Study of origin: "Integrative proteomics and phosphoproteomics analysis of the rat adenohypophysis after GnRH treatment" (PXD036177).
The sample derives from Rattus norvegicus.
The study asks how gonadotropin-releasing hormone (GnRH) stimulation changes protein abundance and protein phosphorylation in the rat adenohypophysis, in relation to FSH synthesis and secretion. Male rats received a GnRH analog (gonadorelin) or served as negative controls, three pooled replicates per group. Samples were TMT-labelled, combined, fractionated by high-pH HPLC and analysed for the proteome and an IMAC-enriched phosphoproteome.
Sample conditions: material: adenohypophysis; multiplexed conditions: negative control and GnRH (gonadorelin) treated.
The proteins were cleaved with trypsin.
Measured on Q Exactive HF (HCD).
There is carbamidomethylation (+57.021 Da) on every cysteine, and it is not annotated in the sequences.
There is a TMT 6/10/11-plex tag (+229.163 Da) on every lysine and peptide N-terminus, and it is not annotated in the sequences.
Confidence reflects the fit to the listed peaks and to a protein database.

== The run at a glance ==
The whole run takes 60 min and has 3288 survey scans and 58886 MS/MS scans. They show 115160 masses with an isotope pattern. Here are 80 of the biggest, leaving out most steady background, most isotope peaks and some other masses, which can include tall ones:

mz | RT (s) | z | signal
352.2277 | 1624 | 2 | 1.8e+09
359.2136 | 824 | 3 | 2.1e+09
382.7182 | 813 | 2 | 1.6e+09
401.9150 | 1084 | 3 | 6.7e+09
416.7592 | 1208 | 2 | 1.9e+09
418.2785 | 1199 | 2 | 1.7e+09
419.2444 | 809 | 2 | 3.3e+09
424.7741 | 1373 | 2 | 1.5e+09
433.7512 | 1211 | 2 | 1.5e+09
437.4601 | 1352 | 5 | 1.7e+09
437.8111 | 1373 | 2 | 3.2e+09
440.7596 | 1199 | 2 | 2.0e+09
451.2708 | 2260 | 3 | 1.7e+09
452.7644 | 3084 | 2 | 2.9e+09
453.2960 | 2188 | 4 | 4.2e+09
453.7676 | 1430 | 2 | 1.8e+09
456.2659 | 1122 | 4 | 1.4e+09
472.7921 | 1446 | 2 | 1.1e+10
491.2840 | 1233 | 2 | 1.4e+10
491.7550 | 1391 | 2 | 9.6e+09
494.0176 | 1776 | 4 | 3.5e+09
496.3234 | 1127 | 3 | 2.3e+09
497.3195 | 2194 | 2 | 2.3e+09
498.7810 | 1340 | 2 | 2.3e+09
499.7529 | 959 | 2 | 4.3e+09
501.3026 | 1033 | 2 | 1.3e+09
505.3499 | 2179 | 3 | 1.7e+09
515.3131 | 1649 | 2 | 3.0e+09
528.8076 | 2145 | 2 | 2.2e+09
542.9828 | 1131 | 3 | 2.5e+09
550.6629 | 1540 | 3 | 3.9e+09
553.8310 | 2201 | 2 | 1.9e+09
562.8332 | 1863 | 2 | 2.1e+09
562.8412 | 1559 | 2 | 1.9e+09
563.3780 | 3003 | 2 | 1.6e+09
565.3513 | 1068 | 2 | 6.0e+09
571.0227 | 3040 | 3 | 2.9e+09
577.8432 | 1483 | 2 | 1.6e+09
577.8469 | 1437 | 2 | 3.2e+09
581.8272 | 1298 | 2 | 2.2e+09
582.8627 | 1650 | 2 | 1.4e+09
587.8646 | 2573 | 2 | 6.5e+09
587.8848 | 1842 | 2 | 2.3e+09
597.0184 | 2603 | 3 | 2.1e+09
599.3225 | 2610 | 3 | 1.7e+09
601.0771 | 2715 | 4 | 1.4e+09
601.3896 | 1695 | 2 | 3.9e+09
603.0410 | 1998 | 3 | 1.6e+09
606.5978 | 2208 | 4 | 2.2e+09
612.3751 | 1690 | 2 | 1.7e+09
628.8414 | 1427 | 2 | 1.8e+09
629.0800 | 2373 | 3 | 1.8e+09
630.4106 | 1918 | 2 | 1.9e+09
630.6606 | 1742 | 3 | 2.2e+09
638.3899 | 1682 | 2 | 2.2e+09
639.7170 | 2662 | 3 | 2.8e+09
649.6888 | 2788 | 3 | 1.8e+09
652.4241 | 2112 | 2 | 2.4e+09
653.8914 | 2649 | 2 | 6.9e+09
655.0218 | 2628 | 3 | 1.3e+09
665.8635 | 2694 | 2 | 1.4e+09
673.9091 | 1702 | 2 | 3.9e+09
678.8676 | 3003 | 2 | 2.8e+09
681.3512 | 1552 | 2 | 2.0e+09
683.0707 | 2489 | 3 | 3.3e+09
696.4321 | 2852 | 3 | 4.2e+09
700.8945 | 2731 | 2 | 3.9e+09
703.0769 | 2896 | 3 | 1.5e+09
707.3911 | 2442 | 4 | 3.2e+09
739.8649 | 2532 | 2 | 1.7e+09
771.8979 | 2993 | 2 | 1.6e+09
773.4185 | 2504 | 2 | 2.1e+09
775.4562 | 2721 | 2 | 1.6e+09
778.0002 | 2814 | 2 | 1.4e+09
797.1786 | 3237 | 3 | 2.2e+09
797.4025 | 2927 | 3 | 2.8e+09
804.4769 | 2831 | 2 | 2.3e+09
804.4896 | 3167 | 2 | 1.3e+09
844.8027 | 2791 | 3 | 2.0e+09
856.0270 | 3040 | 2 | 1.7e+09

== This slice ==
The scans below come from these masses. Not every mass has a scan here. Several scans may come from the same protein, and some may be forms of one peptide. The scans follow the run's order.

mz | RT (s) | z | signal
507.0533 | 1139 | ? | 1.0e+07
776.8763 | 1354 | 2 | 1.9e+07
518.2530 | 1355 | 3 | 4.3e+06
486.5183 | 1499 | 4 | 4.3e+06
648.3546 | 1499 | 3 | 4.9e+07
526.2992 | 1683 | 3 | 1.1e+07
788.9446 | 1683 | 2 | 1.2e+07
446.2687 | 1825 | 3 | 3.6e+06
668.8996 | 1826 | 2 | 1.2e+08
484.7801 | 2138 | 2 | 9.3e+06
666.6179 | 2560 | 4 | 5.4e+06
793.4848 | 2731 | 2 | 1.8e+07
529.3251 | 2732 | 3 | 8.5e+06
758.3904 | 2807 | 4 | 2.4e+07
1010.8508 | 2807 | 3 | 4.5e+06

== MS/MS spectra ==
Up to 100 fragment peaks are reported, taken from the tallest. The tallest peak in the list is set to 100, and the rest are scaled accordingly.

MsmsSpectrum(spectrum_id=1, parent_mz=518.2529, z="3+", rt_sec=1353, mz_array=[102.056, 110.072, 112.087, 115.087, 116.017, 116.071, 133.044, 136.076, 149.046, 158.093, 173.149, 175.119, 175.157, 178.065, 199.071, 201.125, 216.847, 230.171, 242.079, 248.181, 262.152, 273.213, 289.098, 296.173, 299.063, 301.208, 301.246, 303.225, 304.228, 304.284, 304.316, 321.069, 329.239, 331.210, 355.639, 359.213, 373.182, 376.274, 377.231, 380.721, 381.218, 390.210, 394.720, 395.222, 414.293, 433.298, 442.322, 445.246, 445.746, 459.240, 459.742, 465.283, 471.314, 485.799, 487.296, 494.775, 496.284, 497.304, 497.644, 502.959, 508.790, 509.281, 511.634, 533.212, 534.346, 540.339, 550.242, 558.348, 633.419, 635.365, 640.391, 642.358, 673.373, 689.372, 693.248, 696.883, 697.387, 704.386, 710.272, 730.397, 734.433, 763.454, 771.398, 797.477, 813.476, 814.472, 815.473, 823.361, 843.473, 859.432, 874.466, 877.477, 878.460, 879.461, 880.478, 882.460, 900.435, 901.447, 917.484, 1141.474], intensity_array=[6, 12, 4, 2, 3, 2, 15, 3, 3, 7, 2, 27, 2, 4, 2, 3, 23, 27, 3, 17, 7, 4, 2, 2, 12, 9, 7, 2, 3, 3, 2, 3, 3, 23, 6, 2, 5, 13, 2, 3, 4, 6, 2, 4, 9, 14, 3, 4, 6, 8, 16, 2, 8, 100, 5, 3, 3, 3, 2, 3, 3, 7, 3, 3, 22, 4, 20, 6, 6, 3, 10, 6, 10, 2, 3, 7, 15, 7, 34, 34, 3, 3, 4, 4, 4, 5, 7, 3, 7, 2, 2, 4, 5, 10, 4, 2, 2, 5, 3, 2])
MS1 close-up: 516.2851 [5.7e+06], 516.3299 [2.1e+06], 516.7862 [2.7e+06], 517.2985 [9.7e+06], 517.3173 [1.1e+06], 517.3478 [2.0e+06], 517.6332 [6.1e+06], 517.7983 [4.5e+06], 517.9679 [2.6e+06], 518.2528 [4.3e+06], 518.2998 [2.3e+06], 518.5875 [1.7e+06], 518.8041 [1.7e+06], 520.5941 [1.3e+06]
Matches:
1. AIGSDGLCCQSR, probability 99%
Protein: ATP-dependent RNA helicase DDX1 (Ddx1, Q641Y8)
Assignments: 710.272 [y5] | 730.397 [b6] | 175.119 [y1] | 230.171 [whole tag] | 550.242 [y4] | 133.044 [immonium C(cam)] | 673.373 [b5] | 414.293 [b2] | 301.208 [b1] | 471.314 [b3] | 262.152 [y2] | 158.093 [y1-17] | 843.473 [b7] | 558.348 [b4] | 355.639 [y5^2] | 390.210 [y3] | 373.182 [y3-17] | 112.087 [immonium R-17] | 540.339 [b4-18] | 273.213 [a1] | 823.361 [y6] | 693.248 [y5-17] | 533.212 [y4-17]

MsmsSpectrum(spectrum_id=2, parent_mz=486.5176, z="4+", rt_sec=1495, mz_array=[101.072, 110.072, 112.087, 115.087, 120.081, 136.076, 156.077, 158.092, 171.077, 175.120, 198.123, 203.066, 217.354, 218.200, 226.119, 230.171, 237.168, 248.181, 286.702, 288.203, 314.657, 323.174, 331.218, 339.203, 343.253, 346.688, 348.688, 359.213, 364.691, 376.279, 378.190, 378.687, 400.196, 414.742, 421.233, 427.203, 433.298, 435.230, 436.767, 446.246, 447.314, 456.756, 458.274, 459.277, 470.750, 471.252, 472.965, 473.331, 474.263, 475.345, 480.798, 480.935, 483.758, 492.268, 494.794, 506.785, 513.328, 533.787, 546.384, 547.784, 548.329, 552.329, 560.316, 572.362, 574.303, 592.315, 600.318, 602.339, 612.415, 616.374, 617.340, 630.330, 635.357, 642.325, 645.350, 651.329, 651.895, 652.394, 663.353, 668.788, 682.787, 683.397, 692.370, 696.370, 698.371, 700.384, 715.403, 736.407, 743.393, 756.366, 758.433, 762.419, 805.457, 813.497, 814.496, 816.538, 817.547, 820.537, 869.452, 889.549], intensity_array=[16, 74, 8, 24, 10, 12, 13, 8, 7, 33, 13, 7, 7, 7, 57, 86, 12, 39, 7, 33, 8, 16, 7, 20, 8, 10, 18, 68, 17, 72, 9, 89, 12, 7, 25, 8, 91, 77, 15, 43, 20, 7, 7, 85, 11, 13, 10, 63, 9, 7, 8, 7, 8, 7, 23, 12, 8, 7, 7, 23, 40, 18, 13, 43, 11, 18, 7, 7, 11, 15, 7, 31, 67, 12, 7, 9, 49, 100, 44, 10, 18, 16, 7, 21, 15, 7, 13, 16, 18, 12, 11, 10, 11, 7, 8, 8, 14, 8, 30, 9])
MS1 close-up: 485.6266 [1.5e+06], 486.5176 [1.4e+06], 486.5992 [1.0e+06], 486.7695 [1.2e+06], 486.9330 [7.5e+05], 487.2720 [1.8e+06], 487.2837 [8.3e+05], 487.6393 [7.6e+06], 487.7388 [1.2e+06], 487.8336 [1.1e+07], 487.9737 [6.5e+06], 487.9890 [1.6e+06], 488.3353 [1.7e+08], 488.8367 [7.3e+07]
Matches:
1. M[Oxidation]HNQIPQITSDGK, probability 99%
Protein: ATP-dependent RNA helicase DDX1 (Ddx1, Q641Y8)
Assignments: 433.298 [y2] | 378.687 [b4^2] | 230.171 [whole tag] | 435.230 [b5^2] | 110.072 [immonium H] | 376.279 [y1] | 635.357 [y4] | 548.329 [y3] | 869.452 [b5] | 547.784 [b7^2] | 339.203 [internal QIP] | 736.407 [y5] | 101.072 [immonium Q] | 698.371 [b10^2] | 715.403 [y11^2] | 756.366 [b4] | 805.457 [b5-64] | 483.758 [b6^2] | 314.657 [b3^2] | 692.370 [b4-64] | 600.318 [a3] | 617.340 [y4-18]

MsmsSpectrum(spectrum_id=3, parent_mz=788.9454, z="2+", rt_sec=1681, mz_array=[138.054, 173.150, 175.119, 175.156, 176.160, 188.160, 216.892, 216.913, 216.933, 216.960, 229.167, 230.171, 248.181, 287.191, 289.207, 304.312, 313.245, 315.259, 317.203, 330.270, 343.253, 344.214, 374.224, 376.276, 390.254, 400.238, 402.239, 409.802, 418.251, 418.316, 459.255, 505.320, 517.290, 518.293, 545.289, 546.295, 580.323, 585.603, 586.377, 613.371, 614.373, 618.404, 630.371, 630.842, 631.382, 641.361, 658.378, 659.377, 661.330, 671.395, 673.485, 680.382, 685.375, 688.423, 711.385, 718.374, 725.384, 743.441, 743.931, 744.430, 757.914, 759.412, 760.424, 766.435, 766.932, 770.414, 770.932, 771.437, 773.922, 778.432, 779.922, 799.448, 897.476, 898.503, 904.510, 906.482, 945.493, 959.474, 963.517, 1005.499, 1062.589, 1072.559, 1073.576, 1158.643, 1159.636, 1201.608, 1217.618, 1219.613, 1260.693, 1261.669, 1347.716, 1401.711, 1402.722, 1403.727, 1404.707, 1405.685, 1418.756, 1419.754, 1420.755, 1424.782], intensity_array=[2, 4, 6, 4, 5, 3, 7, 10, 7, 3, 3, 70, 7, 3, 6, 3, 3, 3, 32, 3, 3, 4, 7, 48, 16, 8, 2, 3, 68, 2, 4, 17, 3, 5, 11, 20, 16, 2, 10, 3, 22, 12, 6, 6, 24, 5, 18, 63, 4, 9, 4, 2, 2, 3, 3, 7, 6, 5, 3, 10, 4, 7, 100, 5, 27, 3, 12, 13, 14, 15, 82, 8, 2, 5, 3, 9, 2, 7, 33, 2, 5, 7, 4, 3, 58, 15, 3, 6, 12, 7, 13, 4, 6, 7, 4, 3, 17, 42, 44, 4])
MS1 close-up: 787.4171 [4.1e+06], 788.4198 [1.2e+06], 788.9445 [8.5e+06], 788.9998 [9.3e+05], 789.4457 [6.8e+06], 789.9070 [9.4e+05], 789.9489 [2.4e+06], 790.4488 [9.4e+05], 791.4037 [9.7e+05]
Matches:
1. STPVGQCLEK, probability 99%
Protein: Target of myb1 like 2 membrane trafficking protein (Tom1l2, A0A8I5ZP70)
Assignments: 760.424 [y4-18] | 230.171 [whole tag] | 418.251 [b2] | 1159.636 [y8] | 376.276 [y1] | 963.517 [y6] | 317.203 [b1] | 614.373 [b4] | 505.320 [y2] | 580.323 [y8^2] | 390.254 [a2] | 778.432 [y4] | 1201.608 [b9] | 1260.693 [y9] | 618.404 [y3] | 586.377 [a4] | 671.395 [b5] | 799.448 [b6] | 400.238 [b2-18] | 1072.559 [b8] | 959.474 [b7] | 630.842 [y9^2] | 289.207 [a1] | 1062.589 [y7]

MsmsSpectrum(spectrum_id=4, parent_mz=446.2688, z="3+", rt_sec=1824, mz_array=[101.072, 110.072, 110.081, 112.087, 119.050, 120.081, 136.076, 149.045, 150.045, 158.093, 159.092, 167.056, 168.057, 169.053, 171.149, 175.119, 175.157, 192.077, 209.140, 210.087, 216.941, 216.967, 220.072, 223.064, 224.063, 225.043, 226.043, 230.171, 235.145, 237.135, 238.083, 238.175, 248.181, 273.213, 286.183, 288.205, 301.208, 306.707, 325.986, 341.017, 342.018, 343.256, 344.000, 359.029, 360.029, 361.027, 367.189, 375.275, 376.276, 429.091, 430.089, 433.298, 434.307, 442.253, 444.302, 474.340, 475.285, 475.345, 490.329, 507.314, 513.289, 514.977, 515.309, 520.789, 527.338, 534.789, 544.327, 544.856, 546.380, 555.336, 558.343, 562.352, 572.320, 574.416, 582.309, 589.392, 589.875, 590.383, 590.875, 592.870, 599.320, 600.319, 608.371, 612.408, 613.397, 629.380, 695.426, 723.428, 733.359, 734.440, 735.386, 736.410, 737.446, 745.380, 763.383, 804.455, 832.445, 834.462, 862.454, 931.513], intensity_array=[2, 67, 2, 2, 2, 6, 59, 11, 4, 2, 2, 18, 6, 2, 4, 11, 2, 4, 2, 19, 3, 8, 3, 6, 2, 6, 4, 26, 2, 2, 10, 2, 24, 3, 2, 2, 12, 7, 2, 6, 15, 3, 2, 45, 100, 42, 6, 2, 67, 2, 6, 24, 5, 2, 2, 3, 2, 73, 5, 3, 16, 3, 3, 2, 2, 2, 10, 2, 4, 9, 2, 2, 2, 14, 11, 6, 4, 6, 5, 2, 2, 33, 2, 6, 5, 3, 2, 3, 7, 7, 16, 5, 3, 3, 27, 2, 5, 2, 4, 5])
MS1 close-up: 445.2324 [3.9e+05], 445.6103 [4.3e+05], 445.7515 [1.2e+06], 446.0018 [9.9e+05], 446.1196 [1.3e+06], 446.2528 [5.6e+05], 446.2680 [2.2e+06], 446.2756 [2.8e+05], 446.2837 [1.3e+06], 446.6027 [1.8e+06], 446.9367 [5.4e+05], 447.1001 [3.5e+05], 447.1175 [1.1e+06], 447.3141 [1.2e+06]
Matches:
1. APDSYVVK, probability 98%
Protein: ATP-dependent RNA helicase DDX1 (Ddx1, Q641Y8)
Assignments: 475.345 [y2] | 376.276 [y1] | 136.076 [immonium Y] | 600.319 [b4] | 763.383 [b5] | 230.171 [whole tag] | 513.289 [b3] | 735.386 [a5] | 574.416 [y3] | 301.208 [b1] | 582.309 [b4-18] | 862.454 [b6] | 273.213 [a1] | 745.380 [b5-18] | 834.462 [a6] | 238.175 [y2^2]

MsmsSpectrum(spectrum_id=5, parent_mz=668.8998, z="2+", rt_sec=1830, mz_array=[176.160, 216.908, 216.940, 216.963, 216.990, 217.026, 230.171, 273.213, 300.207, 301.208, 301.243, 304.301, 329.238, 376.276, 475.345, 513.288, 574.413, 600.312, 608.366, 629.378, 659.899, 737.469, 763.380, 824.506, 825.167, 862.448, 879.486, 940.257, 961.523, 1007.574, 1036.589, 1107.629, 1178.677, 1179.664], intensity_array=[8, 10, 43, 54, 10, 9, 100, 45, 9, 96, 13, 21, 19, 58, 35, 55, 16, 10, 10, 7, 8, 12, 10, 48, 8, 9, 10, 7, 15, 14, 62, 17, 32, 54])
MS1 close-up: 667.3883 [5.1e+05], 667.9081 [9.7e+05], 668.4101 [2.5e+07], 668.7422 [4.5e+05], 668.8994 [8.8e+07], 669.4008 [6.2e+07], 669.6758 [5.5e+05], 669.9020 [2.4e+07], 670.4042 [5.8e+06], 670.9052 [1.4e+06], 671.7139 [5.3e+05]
The same neutral mass as scan 4, at another charge and at about the same time. Recurring here: scan 4's b1, b3, b4, b5, b6, y1, y2 and y3.
Matches:
1. APDSYVVK, probability 99%
Protein: ATP-dependent RNA helicase DDX1 (Ddx1, Q641Y8)
Assignments: 230.171 [whole tag] | 301.208 [b1] | 1036.589 [y7] | 376.276 [y1] | 513.288 [b3] | 824.506 [y5] | 273.213 [a1] | 475.345 [y2] | 574.413 [y3] | 961.523 [b7] | 737.469 [y4] | 763.380 [b5] | 600.312 [b4] | 862.448 [b6] | 659.899 [p-18^2]

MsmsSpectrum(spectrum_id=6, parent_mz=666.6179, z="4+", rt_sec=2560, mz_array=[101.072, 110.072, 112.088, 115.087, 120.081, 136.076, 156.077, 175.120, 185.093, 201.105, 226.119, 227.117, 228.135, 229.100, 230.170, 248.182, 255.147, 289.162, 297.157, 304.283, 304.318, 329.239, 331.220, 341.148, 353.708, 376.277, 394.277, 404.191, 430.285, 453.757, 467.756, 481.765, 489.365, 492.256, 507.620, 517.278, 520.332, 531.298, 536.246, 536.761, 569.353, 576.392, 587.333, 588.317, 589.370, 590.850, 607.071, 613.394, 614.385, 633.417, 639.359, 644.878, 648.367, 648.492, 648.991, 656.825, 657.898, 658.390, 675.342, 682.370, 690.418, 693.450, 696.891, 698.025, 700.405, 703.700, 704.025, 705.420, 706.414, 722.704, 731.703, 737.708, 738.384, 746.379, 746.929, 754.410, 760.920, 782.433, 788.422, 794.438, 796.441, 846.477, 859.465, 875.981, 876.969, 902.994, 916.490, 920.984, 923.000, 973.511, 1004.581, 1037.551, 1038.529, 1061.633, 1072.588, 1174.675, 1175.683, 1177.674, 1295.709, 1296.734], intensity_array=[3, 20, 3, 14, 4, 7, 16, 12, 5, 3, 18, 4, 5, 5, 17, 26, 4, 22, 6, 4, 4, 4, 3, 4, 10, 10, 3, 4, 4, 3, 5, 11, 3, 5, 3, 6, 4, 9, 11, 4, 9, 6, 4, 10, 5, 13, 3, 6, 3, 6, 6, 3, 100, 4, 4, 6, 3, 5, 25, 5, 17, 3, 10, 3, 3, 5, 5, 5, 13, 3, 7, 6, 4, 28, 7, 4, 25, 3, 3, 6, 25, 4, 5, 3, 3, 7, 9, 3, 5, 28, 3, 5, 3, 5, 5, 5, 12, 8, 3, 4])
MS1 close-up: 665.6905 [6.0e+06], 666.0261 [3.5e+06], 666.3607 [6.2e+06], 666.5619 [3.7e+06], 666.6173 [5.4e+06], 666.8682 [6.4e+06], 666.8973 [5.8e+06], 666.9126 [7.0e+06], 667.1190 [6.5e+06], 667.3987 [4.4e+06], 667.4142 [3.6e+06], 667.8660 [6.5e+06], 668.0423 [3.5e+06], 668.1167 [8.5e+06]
Matches:
1. KTVTYEDPQAVGGLASALDNR, probability 99%
Protein: Target of myb1 like 2 membrane trafficking protein (Tom1l2, A0A8I5ZP70)
Assignments: 648.367 [b7^2] | 746.379 [y7] | 973.511 [y10] | 796.441 [b10^2] | 675.342 [y6] | 760.920 [b9^2] | 289.162 [y2] | 226.119 [internal PQ] | 230.170 [whole tag] | 590.850 [b6^2] | 175.120 [y1] | 696.891 [b8^2] | 588.317 [y5] | 916.490 [y9] | 136.076 [immonium Y] | 902.994 [b13^2] | 639.359 [b7-18^2] | 517.278 [y4] | 297.157 [internal PQA] | 1072.588 [y11] | 859.465 [y8] | 228.135 [internal AVG] | 341.148 [internal DPQ] | 404.191 [y3] | 1295.709 [b7] | 101.072 [immonium Q] | 394.277 [b3^2] | 112.088 [immonium R-17]

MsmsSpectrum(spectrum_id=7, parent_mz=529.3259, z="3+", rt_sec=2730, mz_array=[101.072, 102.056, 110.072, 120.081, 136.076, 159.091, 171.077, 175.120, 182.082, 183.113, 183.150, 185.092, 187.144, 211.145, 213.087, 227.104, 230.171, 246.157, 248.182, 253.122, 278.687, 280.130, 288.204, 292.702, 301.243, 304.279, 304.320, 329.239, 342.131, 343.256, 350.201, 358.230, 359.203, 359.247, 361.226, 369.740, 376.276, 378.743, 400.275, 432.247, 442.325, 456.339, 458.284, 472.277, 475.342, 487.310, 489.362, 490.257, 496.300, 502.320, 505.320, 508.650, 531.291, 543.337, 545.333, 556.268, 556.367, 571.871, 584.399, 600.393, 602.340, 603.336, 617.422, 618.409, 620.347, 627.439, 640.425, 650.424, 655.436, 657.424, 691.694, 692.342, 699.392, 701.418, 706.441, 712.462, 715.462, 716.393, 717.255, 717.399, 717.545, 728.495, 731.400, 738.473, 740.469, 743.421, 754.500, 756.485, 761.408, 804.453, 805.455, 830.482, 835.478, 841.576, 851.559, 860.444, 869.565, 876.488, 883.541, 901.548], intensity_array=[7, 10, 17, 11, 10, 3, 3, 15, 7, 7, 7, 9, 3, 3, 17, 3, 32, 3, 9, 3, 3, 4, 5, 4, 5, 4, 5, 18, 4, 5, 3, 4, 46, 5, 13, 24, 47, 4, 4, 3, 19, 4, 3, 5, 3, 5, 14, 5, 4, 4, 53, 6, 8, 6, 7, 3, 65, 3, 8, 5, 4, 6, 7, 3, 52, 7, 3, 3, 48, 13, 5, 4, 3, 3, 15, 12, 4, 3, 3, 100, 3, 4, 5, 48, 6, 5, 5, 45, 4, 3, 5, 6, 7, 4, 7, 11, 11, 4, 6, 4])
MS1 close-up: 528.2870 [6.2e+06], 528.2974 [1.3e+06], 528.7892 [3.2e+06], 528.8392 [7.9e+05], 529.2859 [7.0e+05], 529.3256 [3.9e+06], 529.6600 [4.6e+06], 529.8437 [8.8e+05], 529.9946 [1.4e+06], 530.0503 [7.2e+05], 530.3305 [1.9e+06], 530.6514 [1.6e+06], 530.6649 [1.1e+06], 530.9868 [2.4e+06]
Matches:
1. VINVTLPDEK, probability 99%
Protein: ATP-dependent RNA helicase DDX1 (Ddx1, Q641Y8)
Assignments: 717.399 [y4] | 556.367 [b3] | 505.320 [y2] | 620.347 [y3] | 738.473 [b5-18] | 655.436 [b4] | 376.276 [y1] | 359.203 [y4^2] | 756.485 [b5] | 230.171 [whole tag] | 442.325 [b2] | 329.239 [b1] | 213.087 [internal PD] | 869.565 [b6] | 102.056 [immonium E] | 185.092 [internal PD-28] | 627.439 [a4] | 851.559 [b6-18] | 183.150 [internal LP-28] | 830.482 [y5] | 487.310 [y2-18] | 301.243 [a1] | 359.247 [y1-17] | 342.131 [internal PDE] | 602.340 [y3-18] | 841.576 [a6] | 350.201 [y4-18^2] | 699.392 [y4-18] | 211.145 [internal LP]

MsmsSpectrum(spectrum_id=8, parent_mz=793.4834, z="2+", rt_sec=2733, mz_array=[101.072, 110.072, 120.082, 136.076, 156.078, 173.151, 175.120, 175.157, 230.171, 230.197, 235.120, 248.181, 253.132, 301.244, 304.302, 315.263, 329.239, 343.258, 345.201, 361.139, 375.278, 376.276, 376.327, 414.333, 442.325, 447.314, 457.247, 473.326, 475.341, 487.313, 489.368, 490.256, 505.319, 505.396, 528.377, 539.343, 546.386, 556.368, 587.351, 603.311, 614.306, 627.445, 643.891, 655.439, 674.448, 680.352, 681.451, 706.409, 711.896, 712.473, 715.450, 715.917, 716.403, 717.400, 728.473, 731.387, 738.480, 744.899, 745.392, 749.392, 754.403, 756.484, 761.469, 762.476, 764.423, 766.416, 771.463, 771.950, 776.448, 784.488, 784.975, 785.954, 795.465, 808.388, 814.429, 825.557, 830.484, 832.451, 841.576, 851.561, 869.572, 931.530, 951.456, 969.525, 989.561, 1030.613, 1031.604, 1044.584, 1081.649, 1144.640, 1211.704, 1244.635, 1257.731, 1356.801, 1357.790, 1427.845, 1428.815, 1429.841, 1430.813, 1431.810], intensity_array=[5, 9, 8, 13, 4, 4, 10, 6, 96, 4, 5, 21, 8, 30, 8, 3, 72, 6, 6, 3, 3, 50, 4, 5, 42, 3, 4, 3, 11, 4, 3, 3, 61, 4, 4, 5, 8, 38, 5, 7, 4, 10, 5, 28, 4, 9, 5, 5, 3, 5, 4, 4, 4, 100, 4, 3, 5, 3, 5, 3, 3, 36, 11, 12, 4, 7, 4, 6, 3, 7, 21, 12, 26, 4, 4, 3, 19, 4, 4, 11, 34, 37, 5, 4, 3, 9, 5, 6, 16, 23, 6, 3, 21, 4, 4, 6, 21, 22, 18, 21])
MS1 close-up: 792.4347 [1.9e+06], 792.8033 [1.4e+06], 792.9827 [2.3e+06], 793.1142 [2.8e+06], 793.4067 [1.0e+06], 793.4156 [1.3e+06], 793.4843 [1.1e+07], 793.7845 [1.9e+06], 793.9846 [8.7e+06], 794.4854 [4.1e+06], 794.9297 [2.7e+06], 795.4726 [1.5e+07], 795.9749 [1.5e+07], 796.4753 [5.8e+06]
The same neutral mass as scan 7, at another charge and at about the same time. Shared peaks include scan 7's b3, b4, b5, b6, y1, y2, y4 and y5.
Matches:
1. VINVTLPDEK, probability 99%
Protein: ATP-dependent RNA helicase DDX1 (Ddx1, Q641Y8)
Assignments: 717.400 [y4] | 230.171 [whole tag] | 329.239 [b1] | 505.319 [y2] | 376.276 [y1] | 442.325 [b2] | 556.368 [b3] | 931.530 [y6] | 756.484 [b5] | 869.572 [b6] | 301.244 [a1] | 655.439 [b4] | 1144.640 [y8] | 1257.731 [y9] | 784.975 [p-17^2] | 830.484 [y5] | 1081.649 [b8] | 851.561 [b6-18] | 627.445 [a4] | 414.333 [a2] | 738.480 [b5-18] | 539.343 [b3-17] | 841.576 [a6] | 487.313 [y2-18] | 528.377 [a3]

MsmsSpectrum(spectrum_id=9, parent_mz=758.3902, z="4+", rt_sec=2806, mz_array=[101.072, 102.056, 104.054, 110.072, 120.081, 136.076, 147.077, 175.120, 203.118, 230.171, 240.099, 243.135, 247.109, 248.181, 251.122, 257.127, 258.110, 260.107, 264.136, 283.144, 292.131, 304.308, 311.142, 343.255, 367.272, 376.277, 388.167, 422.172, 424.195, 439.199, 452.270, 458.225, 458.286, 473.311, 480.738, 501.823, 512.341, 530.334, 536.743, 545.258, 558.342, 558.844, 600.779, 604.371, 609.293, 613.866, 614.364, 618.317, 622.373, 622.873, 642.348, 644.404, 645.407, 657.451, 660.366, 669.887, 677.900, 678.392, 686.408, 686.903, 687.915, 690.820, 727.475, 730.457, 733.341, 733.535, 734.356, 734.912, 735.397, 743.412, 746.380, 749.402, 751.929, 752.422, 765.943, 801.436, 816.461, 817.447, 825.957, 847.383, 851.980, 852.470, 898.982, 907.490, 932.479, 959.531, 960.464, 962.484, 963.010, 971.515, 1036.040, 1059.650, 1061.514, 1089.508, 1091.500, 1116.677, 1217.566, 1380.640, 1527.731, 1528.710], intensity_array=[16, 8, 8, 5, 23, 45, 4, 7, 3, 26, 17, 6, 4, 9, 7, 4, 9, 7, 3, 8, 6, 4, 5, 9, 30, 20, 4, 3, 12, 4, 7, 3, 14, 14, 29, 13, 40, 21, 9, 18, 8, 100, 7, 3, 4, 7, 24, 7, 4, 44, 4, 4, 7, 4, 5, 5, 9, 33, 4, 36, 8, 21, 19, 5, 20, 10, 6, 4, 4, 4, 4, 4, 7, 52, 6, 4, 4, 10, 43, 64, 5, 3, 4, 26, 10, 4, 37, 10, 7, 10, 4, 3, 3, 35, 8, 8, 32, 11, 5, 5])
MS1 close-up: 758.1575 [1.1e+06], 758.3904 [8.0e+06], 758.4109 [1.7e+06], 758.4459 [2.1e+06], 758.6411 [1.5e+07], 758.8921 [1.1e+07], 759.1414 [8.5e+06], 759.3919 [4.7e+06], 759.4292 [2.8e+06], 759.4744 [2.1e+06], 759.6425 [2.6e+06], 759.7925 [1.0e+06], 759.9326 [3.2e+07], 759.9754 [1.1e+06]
Matches:
1. IDCDNLEQYFMQQGGGPDKK, probability 99%
Protein: ATP-dependent RNA helicase DDX1 (Ddx1, Q641Y8)
Assignments: 558.844 [y7^2] | 847.383 [b5] | 752.422 [y10^2] | 136.076 [immonium Y] | 622.873 [y8^2] | 825.957 [y11^2] | 960.464 [b6] | 686.903 [y9^2] | 1089.508 [b7] | 678.392 [y9-17^2] | 1217.566 [b8] | 367.272 [y2^2] | 907.490 [y12^2] | 230.171 [whole tag] | 614.364 [y8-17^2] | 120.081 [immonium F] | 530.334 [y6^2] | 733.341 [b4] | 376.277 [y1] | 240.099 [internal EQ-18] | 101.072 [immonium Q] | 458.286 [b2] | 473.311 [y4^2] | 501.823 [y5^2] | 1380.640 [b9] | 971.515 [y13^2] | 817.447 [y11-17^2] | 733.535 [y2] | 932.479 [a6] | 258.110 [internal EQ] | 677.900 [y9-18^2] | 343.255 [b1] | 283.144 [internal YF-28] | 102.056 [immonium E] | 104.054 [immonium M] | 1116.677 [y7] | 613.866 [y8-18^2] | 963.010 [y13-17^2] | 260.107 [internal MQ] | 618.317 [b3] | 292.131 [internal QY] | 243.135 [internal LE] | 311.142 [internal YF] | 257.127 [internal QQ] | 1036.040 [y14^2] | 439.199 [internal QYF] | 898.982 [y12-17^2] | 743.412 [y10-18^2] | 388.167 [internal MQQ] | 1061.514 [a7] | 264.136 [internal QY-28] | 1059.650 [y6]

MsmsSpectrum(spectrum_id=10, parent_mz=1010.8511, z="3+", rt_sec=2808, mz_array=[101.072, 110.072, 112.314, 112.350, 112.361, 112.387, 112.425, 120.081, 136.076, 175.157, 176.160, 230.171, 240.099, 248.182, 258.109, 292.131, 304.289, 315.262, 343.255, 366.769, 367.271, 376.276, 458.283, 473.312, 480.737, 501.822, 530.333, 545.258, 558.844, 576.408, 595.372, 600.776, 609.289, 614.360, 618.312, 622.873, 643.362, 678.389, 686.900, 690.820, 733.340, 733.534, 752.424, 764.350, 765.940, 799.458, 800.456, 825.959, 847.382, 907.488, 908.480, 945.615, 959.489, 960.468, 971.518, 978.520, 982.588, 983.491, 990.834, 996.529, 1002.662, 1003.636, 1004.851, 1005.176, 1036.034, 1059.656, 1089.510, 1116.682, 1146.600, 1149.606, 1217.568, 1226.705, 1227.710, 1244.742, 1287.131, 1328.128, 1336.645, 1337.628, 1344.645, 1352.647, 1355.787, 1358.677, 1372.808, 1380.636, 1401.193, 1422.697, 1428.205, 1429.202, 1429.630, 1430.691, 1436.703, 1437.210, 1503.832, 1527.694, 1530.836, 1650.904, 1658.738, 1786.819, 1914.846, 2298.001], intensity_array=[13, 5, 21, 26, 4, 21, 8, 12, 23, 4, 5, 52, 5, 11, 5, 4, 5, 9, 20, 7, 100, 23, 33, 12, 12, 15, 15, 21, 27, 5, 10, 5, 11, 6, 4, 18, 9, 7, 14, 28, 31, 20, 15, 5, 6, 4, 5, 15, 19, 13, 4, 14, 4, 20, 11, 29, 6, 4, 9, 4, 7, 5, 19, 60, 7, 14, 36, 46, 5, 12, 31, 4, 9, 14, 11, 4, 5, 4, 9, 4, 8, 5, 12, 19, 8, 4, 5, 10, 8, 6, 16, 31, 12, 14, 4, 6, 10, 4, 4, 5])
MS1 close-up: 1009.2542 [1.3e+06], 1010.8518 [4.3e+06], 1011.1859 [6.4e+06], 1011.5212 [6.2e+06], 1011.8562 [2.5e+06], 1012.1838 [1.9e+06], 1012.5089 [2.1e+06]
Same neutral mass as scan 9, at another charge and at about the same time. Shared peaks include that scan's y7^2, y8^2, y9^2, y10^2, y11^2, y12^2, y13^2 and y14^2.
Matches:
1. IDCDNLEQYFMQQGGGPDKK, probability 99%
Protein: ATP-dependent RNA helicase DDX1 (Ddx1, Q641Y8)
Assignments: 367.271 [y2^2] | 1005.176 [p-17^3] | 230.171 [whole tag] | 1116.682 [y7] | 1089.510 [b7] | 458.283 [b2] | 1217.568 [b8] | 733.340 [b4] | 558.844 [y7^2] | 136.076 [immonium Y] | 376.276 [y1] | 733.534 [y2] | 960.468 [b6] | 343.255 [b1] | 1004.851 [p-18^3] | 1380.636 [b9] | 847.382 [b5] | 622.873 [y8^2] | 530.333 [y6^2] | 752.424 [y10^2] | 825.959 [y11^2] | 501.822 [y5^2] | 686.900 [y9^2] | 1059.656 [y6] | 1244.742 [y8] | 945.615 [y4] | 1527.694 [b10] | 101.072 [immonium Q] | 907.488 [y12^2] | 120.081 [immonium F] | 1503.832 [y10] | 1149.606 [y16^2] | 473.312 [y4^2] | 1372.808 [y9] | 1287.131 [y18^2] | 971.518 [y13^2] | 1658.738 [b11] | 1344.645 [y19^2] | 315.262 [a1] | 1227.710 [y8-17] | 1036.034 [y14^2] | 678.389 [y9-17^2] | 614.360 [y8-17^2] | 1650.904 [y11] | 258.109 [internal EQ] | 240.099 [internal EQ-18] | 2298.001 [b18] | 1328.128 [b19^2] | 618.312 [b3] | 1914.846 [b13] | 292.131 [internal QY]

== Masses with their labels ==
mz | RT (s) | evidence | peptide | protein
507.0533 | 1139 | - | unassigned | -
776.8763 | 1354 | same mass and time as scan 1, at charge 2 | AIGSDGLCCQSR | Ddx1
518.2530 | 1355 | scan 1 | AIGSDGLCCQSR | Ddx1
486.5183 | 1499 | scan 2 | M[Oxidation]HNQIPQITSDGK | Ddx1
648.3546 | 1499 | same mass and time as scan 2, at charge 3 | M[Oxidation]HNQIPQITSDGK | Ddx1
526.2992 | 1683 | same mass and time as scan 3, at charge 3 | STPVGQCLEK | Tom1l2
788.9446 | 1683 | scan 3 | STPVGQCLEK | Tom1l2
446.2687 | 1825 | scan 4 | APDSYVVK | Ddx1
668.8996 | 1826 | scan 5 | APDSYVVK | Ddx1
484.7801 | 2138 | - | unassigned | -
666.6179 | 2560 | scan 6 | KTVTYEDPQAVGGLASALDNR | Tom1l2
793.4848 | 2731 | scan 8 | VINVTLPDEK | Ddx1
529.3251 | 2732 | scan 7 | VINVTLPDEK | Ddx1
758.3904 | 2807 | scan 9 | IDCDNLEQYFMQQGGGPDKK | Ddx1
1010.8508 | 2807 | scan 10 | IDCDNLEQYFMQQGGGPDKK | Ddx1

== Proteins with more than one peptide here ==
- Scans 1, 2, 4, 5, 7, 8, 9 and 10: 5 peptides of ATP-dependent RNA helicase DDX1 (Ddx1, Q641Y8). These scans cover residues 103-114, 261-268, 387-399, 517-536 and 587-596 of its 740 residues.
- Scans 3 and 6: 2 peptides of Target of myb1 like 2 membrane trafficking protein (Tom1l2, A0A8I5ZP70). These scans cover residues 10-19 and 400-420 of its 528 residues.